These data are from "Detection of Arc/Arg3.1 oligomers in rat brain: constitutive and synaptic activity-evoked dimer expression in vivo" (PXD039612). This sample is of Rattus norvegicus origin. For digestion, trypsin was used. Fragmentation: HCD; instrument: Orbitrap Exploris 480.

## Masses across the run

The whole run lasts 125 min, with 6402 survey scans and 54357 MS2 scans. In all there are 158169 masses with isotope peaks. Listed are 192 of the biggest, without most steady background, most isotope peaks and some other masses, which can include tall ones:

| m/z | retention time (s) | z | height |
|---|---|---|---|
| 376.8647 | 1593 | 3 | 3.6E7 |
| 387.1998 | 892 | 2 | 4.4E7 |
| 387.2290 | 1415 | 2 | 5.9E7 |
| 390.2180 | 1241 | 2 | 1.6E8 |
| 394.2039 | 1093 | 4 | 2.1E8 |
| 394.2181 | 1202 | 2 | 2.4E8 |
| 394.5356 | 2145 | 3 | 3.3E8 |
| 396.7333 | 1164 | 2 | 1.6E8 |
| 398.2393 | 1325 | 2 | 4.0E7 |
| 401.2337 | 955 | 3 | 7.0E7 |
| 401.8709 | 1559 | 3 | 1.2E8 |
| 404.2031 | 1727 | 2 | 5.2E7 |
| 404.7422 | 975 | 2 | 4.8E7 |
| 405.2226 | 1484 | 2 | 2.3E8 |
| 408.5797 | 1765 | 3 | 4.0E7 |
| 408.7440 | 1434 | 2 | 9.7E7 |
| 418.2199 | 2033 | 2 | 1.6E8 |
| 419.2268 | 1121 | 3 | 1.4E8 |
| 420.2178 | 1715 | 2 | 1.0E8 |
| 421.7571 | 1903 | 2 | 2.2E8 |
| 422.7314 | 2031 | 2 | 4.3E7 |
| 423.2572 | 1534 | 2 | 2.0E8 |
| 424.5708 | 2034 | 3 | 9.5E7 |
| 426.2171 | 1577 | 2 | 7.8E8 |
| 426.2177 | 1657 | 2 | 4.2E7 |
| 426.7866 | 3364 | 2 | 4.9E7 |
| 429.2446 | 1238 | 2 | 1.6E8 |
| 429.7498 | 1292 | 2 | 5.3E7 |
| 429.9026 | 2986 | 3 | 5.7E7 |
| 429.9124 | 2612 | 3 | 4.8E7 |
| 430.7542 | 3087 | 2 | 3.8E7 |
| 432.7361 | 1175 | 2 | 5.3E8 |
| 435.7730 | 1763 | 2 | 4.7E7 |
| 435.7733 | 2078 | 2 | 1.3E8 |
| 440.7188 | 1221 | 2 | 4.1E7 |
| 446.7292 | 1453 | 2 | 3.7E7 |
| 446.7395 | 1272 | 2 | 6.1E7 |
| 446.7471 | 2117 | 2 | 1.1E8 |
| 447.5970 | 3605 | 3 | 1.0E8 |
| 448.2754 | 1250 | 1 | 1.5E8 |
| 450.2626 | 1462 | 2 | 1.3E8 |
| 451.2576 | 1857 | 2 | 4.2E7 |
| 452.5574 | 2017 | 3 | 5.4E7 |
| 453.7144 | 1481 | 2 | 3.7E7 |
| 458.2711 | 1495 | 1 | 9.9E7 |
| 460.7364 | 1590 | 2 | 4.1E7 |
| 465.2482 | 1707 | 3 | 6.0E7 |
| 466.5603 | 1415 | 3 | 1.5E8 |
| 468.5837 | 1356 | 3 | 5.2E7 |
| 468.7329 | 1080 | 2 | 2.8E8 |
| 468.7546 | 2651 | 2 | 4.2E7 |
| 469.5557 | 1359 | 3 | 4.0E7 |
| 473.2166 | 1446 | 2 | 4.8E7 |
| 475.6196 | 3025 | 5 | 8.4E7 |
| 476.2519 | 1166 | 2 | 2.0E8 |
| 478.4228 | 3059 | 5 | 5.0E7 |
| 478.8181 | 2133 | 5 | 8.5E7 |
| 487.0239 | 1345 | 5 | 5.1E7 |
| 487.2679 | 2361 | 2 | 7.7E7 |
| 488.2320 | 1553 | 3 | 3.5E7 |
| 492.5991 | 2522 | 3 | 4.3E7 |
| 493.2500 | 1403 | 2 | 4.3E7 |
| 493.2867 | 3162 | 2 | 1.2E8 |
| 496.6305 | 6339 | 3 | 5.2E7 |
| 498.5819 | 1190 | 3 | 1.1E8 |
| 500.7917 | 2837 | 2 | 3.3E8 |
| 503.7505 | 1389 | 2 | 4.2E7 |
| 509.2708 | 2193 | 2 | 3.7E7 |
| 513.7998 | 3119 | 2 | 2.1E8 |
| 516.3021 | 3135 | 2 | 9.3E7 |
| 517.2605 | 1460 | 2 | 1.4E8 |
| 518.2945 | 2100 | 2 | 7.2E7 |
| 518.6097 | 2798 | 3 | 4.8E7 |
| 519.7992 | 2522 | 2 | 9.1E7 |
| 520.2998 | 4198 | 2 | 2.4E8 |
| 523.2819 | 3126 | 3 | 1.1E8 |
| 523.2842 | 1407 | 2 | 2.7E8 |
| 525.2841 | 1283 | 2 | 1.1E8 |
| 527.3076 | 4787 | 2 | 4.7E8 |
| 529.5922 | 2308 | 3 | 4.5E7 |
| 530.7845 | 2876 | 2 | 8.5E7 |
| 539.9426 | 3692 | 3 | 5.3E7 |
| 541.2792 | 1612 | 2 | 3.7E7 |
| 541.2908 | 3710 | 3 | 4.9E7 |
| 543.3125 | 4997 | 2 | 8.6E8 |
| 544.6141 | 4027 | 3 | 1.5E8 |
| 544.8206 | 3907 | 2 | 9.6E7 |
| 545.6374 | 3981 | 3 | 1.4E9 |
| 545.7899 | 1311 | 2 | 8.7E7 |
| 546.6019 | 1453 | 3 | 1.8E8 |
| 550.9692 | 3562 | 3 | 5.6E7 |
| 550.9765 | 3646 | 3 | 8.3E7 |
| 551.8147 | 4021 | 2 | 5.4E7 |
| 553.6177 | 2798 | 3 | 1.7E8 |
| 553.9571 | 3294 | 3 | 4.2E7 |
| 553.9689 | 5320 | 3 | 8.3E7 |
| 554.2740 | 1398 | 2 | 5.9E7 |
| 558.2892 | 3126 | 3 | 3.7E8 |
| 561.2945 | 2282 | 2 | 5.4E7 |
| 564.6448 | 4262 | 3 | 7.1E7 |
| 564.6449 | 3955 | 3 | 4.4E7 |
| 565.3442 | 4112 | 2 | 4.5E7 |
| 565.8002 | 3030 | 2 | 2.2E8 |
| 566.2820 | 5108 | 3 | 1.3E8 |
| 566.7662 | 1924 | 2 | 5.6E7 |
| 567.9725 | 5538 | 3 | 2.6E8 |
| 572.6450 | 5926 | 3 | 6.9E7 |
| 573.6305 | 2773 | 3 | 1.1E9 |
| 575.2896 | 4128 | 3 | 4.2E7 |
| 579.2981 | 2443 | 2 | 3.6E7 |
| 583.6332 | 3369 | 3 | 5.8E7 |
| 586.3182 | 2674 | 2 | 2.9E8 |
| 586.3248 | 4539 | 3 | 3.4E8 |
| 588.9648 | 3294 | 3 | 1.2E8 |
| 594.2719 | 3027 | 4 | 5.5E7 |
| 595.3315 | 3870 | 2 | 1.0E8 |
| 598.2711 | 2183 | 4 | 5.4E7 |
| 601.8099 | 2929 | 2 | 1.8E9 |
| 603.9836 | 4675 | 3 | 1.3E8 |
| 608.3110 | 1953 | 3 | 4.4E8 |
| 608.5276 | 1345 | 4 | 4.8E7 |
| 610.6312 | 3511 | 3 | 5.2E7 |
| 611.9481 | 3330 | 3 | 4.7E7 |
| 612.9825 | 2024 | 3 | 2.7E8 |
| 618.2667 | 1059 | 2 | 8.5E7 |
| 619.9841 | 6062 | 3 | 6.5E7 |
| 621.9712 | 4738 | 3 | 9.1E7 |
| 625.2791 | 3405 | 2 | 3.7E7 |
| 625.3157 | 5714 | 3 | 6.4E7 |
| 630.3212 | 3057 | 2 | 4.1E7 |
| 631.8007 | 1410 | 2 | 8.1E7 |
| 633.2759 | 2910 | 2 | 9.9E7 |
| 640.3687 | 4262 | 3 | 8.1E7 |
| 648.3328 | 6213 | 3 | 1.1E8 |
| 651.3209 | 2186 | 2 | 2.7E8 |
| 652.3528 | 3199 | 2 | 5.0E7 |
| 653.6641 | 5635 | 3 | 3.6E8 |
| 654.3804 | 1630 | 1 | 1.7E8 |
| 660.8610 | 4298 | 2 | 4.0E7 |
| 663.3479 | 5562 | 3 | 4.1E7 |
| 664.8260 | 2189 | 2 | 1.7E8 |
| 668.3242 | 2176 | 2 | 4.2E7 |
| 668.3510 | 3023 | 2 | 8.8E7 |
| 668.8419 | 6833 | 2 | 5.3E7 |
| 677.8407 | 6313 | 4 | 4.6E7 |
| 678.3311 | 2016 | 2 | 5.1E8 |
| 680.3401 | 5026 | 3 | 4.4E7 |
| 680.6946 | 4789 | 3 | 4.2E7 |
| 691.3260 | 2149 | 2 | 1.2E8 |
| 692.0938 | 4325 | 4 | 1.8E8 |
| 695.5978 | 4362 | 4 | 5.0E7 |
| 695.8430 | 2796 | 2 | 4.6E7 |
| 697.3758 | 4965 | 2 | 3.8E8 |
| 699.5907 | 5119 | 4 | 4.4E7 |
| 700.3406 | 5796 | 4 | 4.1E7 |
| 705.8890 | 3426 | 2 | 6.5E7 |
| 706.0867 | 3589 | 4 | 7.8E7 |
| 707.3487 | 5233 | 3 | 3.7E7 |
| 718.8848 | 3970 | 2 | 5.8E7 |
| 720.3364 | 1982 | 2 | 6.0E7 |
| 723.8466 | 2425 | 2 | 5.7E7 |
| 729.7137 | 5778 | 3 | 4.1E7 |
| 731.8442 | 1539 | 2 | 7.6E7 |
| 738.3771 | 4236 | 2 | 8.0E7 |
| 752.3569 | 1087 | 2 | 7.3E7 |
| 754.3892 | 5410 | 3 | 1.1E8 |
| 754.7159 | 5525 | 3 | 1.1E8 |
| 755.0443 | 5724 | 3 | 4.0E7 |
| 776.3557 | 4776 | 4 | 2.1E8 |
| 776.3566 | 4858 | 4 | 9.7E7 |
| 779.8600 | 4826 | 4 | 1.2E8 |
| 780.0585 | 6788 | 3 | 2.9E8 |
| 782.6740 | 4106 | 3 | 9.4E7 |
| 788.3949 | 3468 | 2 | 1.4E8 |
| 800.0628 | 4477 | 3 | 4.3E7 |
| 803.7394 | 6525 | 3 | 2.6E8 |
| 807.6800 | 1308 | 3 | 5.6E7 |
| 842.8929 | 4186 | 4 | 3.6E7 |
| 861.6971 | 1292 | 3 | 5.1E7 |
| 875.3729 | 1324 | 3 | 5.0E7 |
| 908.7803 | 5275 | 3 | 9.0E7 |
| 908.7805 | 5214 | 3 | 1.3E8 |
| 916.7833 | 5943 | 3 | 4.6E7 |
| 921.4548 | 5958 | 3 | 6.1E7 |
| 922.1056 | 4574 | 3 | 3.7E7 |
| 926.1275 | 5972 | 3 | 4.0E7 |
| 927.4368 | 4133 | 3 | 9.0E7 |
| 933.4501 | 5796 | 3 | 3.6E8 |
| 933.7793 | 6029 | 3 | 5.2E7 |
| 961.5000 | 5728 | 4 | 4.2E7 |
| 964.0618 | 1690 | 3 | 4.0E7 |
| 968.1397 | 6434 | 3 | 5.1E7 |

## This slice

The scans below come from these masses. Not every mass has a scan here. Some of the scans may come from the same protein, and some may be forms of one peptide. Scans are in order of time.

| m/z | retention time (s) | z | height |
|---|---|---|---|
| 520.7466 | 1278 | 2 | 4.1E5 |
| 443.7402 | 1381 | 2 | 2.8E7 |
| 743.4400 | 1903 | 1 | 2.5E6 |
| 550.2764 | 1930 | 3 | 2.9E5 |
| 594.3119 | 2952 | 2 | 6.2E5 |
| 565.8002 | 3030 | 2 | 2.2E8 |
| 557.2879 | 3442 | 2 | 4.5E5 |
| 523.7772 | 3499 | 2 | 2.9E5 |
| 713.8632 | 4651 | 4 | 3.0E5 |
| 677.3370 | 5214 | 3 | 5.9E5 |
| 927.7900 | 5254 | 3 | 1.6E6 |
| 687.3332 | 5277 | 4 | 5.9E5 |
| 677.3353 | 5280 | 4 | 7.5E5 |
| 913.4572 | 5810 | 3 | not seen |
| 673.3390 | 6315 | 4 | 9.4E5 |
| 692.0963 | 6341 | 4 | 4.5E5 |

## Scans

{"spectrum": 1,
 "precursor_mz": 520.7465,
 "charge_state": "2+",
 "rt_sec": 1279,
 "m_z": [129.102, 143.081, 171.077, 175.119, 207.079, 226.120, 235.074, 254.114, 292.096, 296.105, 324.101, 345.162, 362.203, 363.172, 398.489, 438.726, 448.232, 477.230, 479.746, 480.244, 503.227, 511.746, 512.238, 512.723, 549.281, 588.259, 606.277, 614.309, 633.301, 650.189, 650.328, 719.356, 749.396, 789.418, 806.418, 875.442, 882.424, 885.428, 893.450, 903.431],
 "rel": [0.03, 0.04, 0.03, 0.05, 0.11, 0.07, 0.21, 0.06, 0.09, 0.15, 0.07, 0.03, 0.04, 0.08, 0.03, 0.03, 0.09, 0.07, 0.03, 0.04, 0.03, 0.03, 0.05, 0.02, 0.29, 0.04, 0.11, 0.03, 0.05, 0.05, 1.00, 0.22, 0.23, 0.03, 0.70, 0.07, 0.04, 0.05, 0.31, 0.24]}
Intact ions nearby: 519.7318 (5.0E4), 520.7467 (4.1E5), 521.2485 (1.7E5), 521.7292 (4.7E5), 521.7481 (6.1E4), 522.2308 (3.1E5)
Possible identities: {"M[Oxidation]SGVTTC[Carbamidomethyl]LR": "99%"}
Fragment assignments: {"175.119": "y1", "448.232": "y3", "549.281": "y4", "650.328": "y5", "749.396": "y6", "806.418": "y7", "893.450": "y8", "235.074": "b2", "292.096": "b3", "633.301": "y5-17", "875.442": "y8-18", "171.077": "b2-64", "207.079": "a2", "511.746": "parent-18(2+)", "512.238": "parent-17(2+)"}
Likely also present: C[Carbamidomethyl]YLEDGASK, charge 2, m/z 521.73; its peaks: b2 324.101, y4 362.203, y5 477.230, y7 719.356, y8 882.424

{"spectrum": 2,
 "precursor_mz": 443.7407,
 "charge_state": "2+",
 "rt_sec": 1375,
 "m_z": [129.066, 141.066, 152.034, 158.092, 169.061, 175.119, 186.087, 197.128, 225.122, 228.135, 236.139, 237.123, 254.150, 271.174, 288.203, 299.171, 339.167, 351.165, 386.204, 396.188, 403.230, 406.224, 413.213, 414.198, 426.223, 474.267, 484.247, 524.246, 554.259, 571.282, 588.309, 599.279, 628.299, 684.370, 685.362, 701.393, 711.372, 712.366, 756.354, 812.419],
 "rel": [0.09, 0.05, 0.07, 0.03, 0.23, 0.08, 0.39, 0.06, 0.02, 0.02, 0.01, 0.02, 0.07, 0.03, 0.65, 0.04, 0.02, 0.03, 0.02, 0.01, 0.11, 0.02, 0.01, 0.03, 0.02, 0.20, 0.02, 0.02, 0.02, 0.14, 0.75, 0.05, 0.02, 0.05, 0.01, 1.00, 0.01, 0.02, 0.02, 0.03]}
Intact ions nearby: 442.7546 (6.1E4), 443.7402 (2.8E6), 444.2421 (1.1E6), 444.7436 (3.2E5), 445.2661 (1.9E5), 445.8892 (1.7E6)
Possible identities: {"GQLNADLR": "99%"}
Fragment assignments: {"175.119": "y1", "288.203": "y2", "403.230": "y3", "474.267": "y4", "588.309": "y5", "701.393": "y6", "186.087": "b2", "299.171": "b3", "413.213": "b4", "484.247": "b5", "599.279": "b6", "712.366": "b7", "386.204": "y3-17", "571.282": "y5-17", "684.370": "y6-17", "812.419": "y7-17", "406.224": "y7-18(2+)", "169.061": "b2-17", "396.188": "b4-17", "158.092": "a2", "271.174": "a3", "228.135": "internal LN", "414.198": "internal LNAD"}

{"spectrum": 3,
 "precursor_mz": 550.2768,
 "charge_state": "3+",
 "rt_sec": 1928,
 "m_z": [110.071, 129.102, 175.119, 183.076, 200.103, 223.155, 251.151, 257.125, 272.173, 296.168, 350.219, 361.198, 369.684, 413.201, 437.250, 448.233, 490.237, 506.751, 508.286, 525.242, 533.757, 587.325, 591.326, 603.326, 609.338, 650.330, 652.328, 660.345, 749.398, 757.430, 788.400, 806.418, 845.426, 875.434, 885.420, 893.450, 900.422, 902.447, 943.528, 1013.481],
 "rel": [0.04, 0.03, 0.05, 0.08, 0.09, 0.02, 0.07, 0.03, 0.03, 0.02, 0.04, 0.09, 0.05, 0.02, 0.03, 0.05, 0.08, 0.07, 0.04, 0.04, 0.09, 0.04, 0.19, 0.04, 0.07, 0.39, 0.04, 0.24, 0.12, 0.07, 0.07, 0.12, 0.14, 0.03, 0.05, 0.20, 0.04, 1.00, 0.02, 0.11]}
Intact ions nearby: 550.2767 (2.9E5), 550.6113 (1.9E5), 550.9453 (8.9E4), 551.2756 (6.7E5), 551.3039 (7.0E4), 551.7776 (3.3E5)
Compared with scan 1, this peptide measures about 608.33 Da heavier. Shared peaks include scan 1's y1, y3, y5, y6, y7 and y8. Moved by the same mass: that scan's b3 to 900.422 (b9 here).
Possible identities: {"HLVSATM[Oxidation]SGVTTC[Carbamidomethyl]LR": "99%"}
Fragment assignments: {"175.119": "y1", "448.233": "y3", "650.330": "y5", "749.398": "y6", "806.418": "y7", "893.450": "y8", "251.151": "b2", "350.219": "b3", "437.250": "b4", "508.286": "b5", "609.338": "b6", "900.422": "b9", "788.400": "y7-18", "875.434": "y8-18", "591.326": "b6-18", "296.168": "b6-18(2+)", "369.684": "b7-18(2+)", "413.201": "b8-18(2+)", "223.155": "a2", "110.071": "imm H"}

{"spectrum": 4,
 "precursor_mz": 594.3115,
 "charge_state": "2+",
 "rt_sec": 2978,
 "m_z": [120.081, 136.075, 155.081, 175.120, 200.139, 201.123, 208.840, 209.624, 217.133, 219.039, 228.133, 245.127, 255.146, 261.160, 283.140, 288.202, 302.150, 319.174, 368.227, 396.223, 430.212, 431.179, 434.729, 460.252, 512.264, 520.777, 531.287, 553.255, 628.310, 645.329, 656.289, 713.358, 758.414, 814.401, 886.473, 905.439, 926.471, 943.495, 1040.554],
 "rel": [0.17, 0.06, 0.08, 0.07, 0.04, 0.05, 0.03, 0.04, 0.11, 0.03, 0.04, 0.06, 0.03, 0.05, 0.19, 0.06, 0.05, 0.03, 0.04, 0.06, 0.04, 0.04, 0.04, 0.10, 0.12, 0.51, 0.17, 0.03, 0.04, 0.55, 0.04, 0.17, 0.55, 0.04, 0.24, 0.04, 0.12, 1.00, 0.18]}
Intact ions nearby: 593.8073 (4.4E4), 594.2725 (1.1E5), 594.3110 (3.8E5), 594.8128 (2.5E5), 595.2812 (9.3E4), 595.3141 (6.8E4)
Possible identities: {"FPGQLNAD[Carbamidomethyl]LR": "90%"}
Fragment assignments: {"175.120": "y1", "288.202": "y2", "460.252": "y3", "531.287": "y4", "645.329": "y5", "758.414": "y6", "886.473": "y7", "943.495": "y8", "1040.554": "y9", "520.777": "y9(2+)", "245.127": "b2", "302.150": "b3", "430.212": "b4", "628.310": "y5-17", "434.729": "y7-18(2+)", "926.471": "y8-17", "512.264": "y9-17(2+)", "217.133": "a2", "155.081": "internal PG", "200.139": "internal LN-28", "228.133": "internal LN", "283.140": "internal PGQ", "396.223": "internal PGQL", "120.081": "imm F"}

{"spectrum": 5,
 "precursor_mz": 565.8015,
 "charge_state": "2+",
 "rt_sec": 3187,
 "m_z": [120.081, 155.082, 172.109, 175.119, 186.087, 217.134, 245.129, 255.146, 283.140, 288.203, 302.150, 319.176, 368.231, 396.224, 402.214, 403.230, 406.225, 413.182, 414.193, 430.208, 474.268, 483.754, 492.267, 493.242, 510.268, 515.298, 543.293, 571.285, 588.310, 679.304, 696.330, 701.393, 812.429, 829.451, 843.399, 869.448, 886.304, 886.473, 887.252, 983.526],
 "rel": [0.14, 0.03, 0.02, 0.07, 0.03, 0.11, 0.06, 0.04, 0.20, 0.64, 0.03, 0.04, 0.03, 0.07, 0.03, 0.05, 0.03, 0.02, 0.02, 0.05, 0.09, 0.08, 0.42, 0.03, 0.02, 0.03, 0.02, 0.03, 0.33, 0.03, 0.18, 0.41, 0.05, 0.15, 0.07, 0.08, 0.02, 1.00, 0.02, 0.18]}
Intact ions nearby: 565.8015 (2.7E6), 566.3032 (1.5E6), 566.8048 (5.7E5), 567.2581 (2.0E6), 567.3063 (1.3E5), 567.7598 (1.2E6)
Relative to scan 4, the neutral mass is about 57.02 Da lighter. Recurring here: scan 4's b2, b3, b4, y1 and y2. Moved by the same mass: that scan's y3 to 403.230, y4 to 474.268, y5 to 588.310, y6 to 701.393, y7 to 829.451.
Possible identities: {"FPGQLNADLR": "99%"}
Fragment assignments: {"175.119": "y1", "288.203": "y2", "403.230": "y3", "474.268": "y4", "588.310": "y5", "701.393": "y6", "829.451": "y7", "886.473": "y8", "983.526": "y9", "492.267": "y9(2+)", "245.129": "b2", "302.150": "b3", "430.208": "b4", "543.293": "b5", "843.399": "b8", "571.285": "y5-17", "812.429": "y7-17", "406.225": "y7-18(2+)", "869.448": "y8-17", "483.754": "y9-17(2+)", "413.182": "b4-17", "217.134": "a2", "402.214": "a4", "515.298": "a5", "155.082": "internal PG", "186.087": "internal GQ", "283.140": "internal PGQ", "396.224": "internal PGQL", "510.268": "internal PGQLN", "120.081": "imm F"}

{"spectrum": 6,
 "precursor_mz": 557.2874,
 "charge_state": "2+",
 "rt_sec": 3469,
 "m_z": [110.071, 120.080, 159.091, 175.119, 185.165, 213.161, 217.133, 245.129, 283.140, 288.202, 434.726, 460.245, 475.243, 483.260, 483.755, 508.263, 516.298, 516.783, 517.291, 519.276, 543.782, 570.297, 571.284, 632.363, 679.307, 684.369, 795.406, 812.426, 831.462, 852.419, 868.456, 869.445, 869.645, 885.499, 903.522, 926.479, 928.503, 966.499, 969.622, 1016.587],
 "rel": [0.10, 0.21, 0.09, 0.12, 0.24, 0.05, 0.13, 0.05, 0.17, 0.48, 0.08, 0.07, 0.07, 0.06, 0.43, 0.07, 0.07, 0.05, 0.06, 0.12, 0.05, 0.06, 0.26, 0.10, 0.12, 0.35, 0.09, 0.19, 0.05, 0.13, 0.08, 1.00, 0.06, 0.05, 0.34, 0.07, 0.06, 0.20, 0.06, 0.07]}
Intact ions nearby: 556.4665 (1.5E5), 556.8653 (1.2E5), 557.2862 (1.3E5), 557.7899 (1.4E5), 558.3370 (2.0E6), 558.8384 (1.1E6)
Relative to scan 5, this peptide measures about 17.03 Da lighter. Recurring here: scan 5's b2, y1 and y2. Shifted by that mass: that scan's y5 to 571.284, y6 to 684.369, y7 to 812.426, y8 to 869.445, y9 to 966.499.
Possible identities: {"FPGQLN[Ammonia-loss]ADLR": "70%"}
Fragment assignments: {"175.119": "y1", "288.202": "y2", "571.284": "y5", "684.369": "y6", "812.426": "y7", "869.445": "y8", "966.499": "y9", "483.755": "y9(2+)", "245.129": "b2", "795.406": "y7-17", "852.419": "y8-17", "475.243": "y9-17(2+)", "217.133": "a2", "283.140": "internal PGQ", "120.080": "imm F"}

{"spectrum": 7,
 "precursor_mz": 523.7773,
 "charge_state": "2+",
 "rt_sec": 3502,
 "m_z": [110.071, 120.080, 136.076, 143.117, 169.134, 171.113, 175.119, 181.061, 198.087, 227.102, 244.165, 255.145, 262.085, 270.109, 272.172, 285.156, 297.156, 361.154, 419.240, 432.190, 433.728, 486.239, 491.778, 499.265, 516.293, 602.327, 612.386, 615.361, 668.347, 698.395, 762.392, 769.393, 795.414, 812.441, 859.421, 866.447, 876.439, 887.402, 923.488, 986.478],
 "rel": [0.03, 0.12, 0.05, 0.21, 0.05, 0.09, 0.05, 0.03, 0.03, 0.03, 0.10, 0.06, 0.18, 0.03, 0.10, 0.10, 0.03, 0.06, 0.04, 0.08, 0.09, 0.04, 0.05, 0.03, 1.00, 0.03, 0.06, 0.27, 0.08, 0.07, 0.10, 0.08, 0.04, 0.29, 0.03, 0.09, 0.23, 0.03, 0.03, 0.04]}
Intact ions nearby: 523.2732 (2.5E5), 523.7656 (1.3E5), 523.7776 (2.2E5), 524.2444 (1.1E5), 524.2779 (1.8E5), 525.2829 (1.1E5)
Possible identities: {"AVNM[Oxidation]VPFPR": "99%"}
Fragment assignments: {"175.119": "y1", "272.172": "y2", "419.240": "y3", "516.293": "y4", "615.361": "y5", "762.392": "y6", "876.439": "y7", "171.113": "b2", "285.156": "b3", "432.190": "b4", "255.145": "y2-17", "499.265": "y4-17", "698.395": "y6-64", "812.441": "y7-64", "143.117": "a2", "491.778": "parent-64(2+)", "262.085": "internal NM[Oxidation]", "361.154": "internal VNM[Oxidation]", "120.080": "imm F"}

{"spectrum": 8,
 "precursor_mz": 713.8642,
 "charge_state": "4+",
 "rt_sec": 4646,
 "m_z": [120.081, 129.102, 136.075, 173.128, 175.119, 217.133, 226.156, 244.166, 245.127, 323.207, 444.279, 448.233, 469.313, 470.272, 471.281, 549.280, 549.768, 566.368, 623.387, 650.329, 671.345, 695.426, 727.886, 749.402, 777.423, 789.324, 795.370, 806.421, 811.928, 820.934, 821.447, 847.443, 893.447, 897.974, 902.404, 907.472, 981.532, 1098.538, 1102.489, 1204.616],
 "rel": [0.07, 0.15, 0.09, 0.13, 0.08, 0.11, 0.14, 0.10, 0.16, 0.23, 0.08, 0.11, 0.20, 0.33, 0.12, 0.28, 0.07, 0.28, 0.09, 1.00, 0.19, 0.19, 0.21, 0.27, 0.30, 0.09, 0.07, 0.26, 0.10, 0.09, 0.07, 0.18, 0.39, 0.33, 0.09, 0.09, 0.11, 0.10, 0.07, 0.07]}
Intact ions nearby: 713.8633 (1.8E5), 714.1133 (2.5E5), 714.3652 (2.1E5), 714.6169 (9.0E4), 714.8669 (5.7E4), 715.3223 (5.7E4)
Against scan 3, the neutral mass is about 1203.62 Da heavier. Shared peaks include scan 3's y1, y3, y5, y6, y7 and y8.
Possible identities: {"KLTTPTYGDLNHLVSATM[Oxidation]SGVTTC[Carbamidomethyl]LR": "99%"}
Fragment assignments: {"175.119": "y1", "448.233": "y3", "549.280": "y4", "650.329": "y5", "749.402": "y6", "806.421": "y7", "893.447": "y8", "444.279": "b4", "1204.616": "b11", "671.345": "b12(2+)", "727.886": "b13(2+)", "777.423": "b14(2+)", "820.934": "b15(2+)", "811.928": "b15-18(2+)", "847.443": "b16-18(2+)", "897.974": "b17-18(2+)", "136.075": "imm Y"}

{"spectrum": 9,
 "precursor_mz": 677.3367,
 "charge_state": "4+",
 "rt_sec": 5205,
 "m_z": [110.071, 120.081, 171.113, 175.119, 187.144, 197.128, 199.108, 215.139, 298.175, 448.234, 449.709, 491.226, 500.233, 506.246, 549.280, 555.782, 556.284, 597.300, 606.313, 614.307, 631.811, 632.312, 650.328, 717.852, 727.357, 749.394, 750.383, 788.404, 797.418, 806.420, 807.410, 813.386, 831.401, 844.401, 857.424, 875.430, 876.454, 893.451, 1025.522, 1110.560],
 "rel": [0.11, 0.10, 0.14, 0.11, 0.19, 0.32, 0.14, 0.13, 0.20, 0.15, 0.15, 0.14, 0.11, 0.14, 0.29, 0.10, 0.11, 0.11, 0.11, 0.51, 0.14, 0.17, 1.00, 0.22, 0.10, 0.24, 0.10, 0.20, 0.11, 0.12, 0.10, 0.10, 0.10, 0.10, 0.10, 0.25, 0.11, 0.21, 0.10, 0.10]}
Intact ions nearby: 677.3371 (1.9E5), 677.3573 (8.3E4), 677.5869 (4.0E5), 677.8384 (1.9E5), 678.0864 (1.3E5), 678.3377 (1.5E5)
Possible identities: {"LTTPT[Dehydrated]YGDLNHLVSATM[Oxidation]SGVTTC[Carbamidomethyl]LR": "10%", "LTTPTYGD[Dehydrated]LNHLVSATM[Oxidation]SGVTTC[Carbamidomethyl]LR": "5%", "LTT[Dehydrated]PTYGDLNHLVSATM[Oxidation]SGVTTC[Carbamidomethyl]LR": "5%", "LTTPTYGDLNHLVSAT[Dehydrated]M[Oxidation]SGVTTC[Carbamidomethyl]LR": "5%"}
Too few site-determining ions to place the modification firmly.
Fragment assignments for the first candidate: {"175.119": "y1", "448.234": "y3", "549.280": "y4", "650.328": "y5", "749.394": "y6", "806.420": "y7", "893.451": "y8", "215.139": "b2", "632.312": "y5-18", "788.404": "y7-18", "875.430": "y8-18", "197.128": "b2-18", "298.175": "b3-18", "813.386": "b8-18", "187.144": "a2", "171.113": "internal TP-28", "199.108": "internal TP", "110.071": "imm H"}

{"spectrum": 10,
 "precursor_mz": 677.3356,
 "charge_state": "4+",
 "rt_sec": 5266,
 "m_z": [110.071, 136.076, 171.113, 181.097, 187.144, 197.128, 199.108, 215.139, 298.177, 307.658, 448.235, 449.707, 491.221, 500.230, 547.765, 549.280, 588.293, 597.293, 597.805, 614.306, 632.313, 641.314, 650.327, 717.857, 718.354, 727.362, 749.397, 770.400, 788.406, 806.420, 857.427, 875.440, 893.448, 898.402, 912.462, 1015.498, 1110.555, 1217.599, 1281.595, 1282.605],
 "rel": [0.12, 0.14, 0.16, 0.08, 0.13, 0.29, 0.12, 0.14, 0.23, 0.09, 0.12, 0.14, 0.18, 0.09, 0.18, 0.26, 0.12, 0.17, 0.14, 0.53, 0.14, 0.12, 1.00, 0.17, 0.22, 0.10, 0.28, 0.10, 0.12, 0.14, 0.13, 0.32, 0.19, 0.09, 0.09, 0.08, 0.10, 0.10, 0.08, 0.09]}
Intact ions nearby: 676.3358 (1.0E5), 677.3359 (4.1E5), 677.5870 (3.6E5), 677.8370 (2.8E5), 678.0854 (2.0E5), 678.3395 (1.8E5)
Possible identities: no confident match

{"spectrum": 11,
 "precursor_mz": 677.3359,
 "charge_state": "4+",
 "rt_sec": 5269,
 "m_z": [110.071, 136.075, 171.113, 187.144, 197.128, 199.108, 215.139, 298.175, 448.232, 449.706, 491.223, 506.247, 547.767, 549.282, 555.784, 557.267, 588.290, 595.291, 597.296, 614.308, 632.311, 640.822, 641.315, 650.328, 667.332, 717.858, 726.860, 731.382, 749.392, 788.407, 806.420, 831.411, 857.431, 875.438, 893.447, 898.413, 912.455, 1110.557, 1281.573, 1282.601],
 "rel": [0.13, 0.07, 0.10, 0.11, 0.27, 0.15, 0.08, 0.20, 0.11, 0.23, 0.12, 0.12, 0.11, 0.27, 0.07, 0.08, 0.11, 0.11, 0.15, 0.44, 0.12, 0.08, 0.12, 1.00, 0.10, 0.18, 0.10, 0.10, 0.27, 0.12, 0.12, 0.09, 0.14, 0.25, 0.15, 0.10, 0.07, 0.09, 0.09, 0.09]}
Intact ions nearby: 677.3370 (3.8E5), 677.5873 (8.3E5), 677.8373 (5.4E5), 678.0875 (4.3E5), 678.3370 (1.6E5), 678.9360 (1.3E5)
Possible identities: no confident match

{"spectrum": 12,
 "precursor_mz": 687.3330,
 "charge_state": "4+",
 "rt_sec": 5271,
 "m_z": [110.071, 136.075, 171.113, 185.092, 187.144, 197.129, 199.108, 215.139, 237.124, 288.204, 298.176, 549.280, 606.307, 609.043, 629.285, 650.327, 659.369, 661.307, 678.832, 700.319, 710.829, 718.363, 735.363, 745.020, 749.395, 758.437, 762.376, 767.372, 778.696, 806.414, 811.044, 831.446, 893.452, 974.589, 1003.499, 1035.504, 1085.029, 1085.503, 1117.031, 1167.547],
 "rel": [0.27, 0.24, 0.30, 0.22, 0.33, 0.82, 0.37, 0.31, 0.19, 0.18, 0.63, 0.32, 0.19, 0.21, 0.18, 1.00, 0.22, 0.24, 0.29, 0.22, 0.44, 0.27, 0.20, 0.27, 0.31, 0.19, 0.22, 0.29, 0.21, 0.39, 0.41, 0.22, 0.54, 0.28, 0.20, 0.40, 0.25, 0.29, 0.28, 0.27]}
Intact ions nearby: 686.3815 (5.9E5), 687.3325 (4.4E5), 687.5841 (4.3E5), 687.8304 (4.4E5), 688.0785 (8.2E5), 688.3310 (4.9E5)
Possible identities: not identified

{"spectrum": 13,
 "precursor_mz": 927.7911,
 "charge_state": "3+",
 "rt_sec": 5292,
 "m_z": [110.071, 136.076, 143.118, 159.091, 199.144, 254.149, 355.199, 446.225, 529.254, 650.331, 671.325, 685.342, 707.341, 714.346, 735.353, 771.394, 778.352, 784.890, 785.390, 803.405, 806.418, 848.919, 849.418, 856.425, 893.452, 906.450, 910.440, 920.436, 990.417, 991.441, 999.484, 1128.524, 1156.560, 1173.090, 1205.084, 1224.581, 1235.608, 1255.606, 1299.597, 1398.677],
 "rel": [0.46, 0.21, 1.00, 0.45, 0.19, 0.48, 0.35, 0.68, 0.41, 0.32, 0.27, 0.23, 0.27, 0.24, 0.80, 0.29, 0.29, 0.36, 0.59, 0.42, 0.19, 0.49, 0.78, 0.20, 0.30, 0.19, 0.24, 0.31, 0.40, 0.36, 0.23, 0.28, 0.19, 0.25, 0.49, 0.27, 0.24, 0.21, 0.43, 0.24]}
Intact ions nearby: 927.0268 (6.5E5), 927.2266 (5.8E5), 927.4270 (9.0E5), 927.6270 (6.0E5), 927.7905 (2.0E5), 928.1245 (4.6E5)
Possible identities: {"[Carbamidomethyl]-LTTPTYGDLNHLVSATM[Oxidation]SGVTTC[Carbamidomethyl]LR": "40%"}
Fragment assignments: {"650.331": "y5", "806.418": "y7", "893.452": "y8", "1299.597": "y12", "1398.677": "y13", "1156.560": "y21(2+)", "1205.084": "y22(2+)", "1255.606": "y23(2+)", "785.390": "b14(2+)", "1235.608": "y12-64", "1173.090": "y22-64(2+)", "254.149": "b2-18", "355.199": "b3-18", "143.118": "a1", "110.071": "imm H", "136.076": "imm Y"}

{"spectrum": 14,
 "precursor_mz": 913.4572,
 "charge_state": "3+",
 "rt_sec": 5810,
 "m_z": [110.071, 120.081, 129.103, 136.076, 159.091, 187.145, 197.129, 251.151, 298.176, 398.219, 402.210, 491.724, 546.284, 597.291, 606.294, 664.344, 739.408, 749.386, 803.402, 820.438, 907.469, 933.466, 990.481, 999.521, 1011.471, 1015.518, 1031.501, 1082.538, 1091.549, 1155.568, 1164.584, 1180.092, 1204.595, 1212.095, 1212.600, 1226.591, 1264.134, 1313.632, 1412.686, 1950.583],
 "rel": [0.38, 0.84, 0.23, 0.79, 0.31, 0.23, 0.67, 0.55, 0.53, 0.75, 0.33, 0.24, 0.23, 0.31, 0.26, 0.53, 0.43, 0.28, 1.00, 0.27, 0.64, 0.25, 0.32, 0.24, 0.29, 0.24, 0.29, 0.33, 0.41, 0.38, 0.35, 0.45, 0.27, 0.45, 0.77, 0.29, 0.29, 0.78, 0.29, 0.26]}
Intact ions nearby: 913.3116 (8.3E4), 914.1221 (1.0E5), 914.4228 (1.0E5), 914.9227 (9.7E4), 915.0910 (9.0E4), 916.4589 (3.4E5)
Possible identities: {"LTTPTYGDLNHLVSATM[Oxidation]SGVTTC[Carbamidomethyl]LR[Methyl]": "35%"}
Fragment assignments: {"664.344": "y5", "820.438": "y7", "907.469": "y8", "1155.568": "y10", "1226.591": "y11", "1313.632": "y12", "1412.686": "y13", "1031.501": "y19(2+)", "1212.095": "y22(2+)", "803.402": "y7-17", "402.210": "y7-17(2+)", "1091.549": "y10-64", "1180.092": "y22-64(2+)", "197.129": "b2-18", "298.176": "b3-18", "187.145": "a2", "251.151": "internal HL", "110.071": "imm H", "136.076": "imm Y", "1212.600": "y22(2+) M+1"}

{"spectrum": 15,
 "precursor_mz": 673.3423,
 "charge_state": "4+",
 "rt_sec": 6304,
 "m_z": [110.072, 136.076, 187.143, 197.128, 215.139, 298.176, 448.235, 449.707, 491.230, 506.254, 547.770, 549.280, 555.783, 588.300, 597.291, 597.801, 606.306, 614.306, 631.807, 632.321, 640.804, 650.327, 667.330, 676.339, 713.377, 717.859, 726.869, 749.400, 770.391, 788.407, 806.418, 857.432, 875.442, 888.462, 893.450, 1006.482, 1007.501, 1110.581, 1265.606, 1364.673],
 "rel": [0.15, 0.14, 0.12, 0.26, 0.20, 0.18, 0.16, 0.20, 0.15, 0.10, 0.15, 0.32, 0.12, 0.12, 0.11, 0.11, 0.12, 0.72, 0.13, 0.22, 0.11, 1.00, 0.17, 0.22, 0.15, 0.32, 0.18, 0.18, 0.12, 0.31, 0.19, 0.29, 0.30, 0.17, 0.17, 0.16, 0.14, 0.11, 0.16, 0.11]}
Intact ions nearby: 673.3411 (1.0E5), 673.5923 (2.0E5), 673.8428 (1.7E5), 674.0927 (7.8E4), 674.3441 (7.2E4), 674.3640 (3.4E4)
Possible identities: no peptide assigned

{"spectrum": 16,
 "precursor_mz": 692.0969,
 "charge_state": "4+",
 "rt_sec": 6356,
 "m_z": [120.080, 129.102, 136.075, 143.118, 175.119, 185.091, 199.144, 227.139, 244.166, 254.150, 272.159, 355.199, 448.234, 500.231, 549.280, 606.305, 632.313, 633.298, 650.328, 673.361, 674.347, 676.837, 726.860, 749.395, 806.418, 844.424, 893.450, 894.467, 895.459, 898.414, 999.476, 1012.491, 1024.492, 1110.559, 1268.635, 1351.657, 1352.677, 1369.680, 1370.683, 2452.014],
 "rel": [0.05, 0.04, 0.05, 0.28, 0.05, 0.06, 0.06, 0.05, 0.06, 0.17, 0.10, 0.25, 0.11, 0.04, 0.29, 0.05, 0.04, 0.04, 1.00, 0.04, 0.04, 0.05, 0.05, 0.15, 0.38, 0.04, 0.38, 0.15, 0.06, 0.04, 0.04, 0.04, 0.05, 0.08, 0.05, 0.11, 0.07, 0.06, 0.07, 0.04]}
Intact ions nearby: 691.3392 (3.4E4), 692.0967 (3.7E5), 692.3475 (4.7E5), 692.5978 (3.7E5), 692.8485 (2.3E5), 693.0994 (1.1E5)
Possible identities: {"[Carbamidomethyl]-LTTPTYGDLNHLVSATMSGVTTC[Carbamidomethyl]LR": "40%"}
Fragment assignments: {"175.119": "y1", "448.234": "y3", "549.280": "y4", "650.328": "y5", "749.395": "y6", "806.418": "y7", "893.450": "y8", "1024.492": "y9", "272.159": "b2", "632.313": "y5-18", "633.298": "y5-17", "254.150": "b2-18", "355.199": "b3-18", "143.118": "a1", "244.166": "a2", "136.075": "imm Y"}

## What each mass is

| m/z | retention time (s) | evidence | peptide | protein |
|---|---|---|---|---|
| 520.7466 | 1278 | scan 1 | M[Oxidation]SGVTTC[Carbamidomethyl]LR | Tubb2a (or a close relative) |
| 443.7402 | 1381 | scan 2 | GQLNADLR | Tubb2a (or a close relative) |
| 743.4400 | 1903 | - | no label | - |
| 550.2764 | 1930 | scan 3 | HLVSATM[Oxidation]SGVTTC[Carbamidomethyl]LR | Tubb2a (or a close relative) |
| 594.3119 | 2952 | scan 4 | FPGQLNAD[Carbamidomethyl]LR | Tubb2a (or a close relative) |
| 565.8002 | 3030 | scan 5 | FPGQLNADLR | Tubb2a (or a close relative) |
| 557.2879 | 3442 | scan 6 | FPGQLN[Ammonia-loss]ADLR (uncertain) | Tubb2a (or a close relative), if the peptide is right |
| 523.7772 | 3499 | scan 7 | AVNM[Oxidation]VPFPR | Tubb2a (or a close relative) |
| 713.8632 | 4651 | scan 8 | KLTTPTYGDLNHLVSATM[Oxidation]SGVTTC[Carbamidomethyl]LR | Tubb2a (or a close relative) |
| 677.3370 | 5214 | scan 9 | LTTPT[Dehydrated]YGDLNHLVSATM[Oxidation]SGVTTC[Carbamidomethyl]LR (only a guess) | Tubb2a (or a close relative), if the peptide is right |
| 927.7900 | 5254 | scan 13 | [Carbamidomethyl]-LTTPTYGDLNHLVSATM[Oxidation]SGVTTC[Carbamidomethyl]LR (only a guess) | Tubb2a (or a close relative), if the peptide is right |
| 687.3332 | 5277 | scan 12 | no label | - |
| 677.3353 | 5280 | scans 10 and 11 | no label | - |
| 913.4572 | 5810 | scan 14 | LTTPTYGDLNHLVSATM[Oxidation]SGVTTC[Carbamidomethyl]LR[Methyl] (only a guess) | Tubb2a (or a close relative), if the peptide is right |
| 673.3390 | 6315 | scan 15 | no label | - |
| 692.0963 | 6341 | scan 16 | [Carbamidomethyl]-LTTPTYGDLNHLVSATMSGVTTC[Carbamidomethyl]LR (only a guess) | Tubb2a (or a close relative), if the peptide is right |

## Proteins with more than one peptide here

- Scans 1, 2, 3, 4, 5, 7 and 8: 6 peptides of Tubulin beta-2A chain (Tubb2a, P85108). These scans cover residues 216-251 and 254-262 of its 445 residues. Each could also come from a close relative. Scans 6, 9, 13, 14 and 16 may belong here too.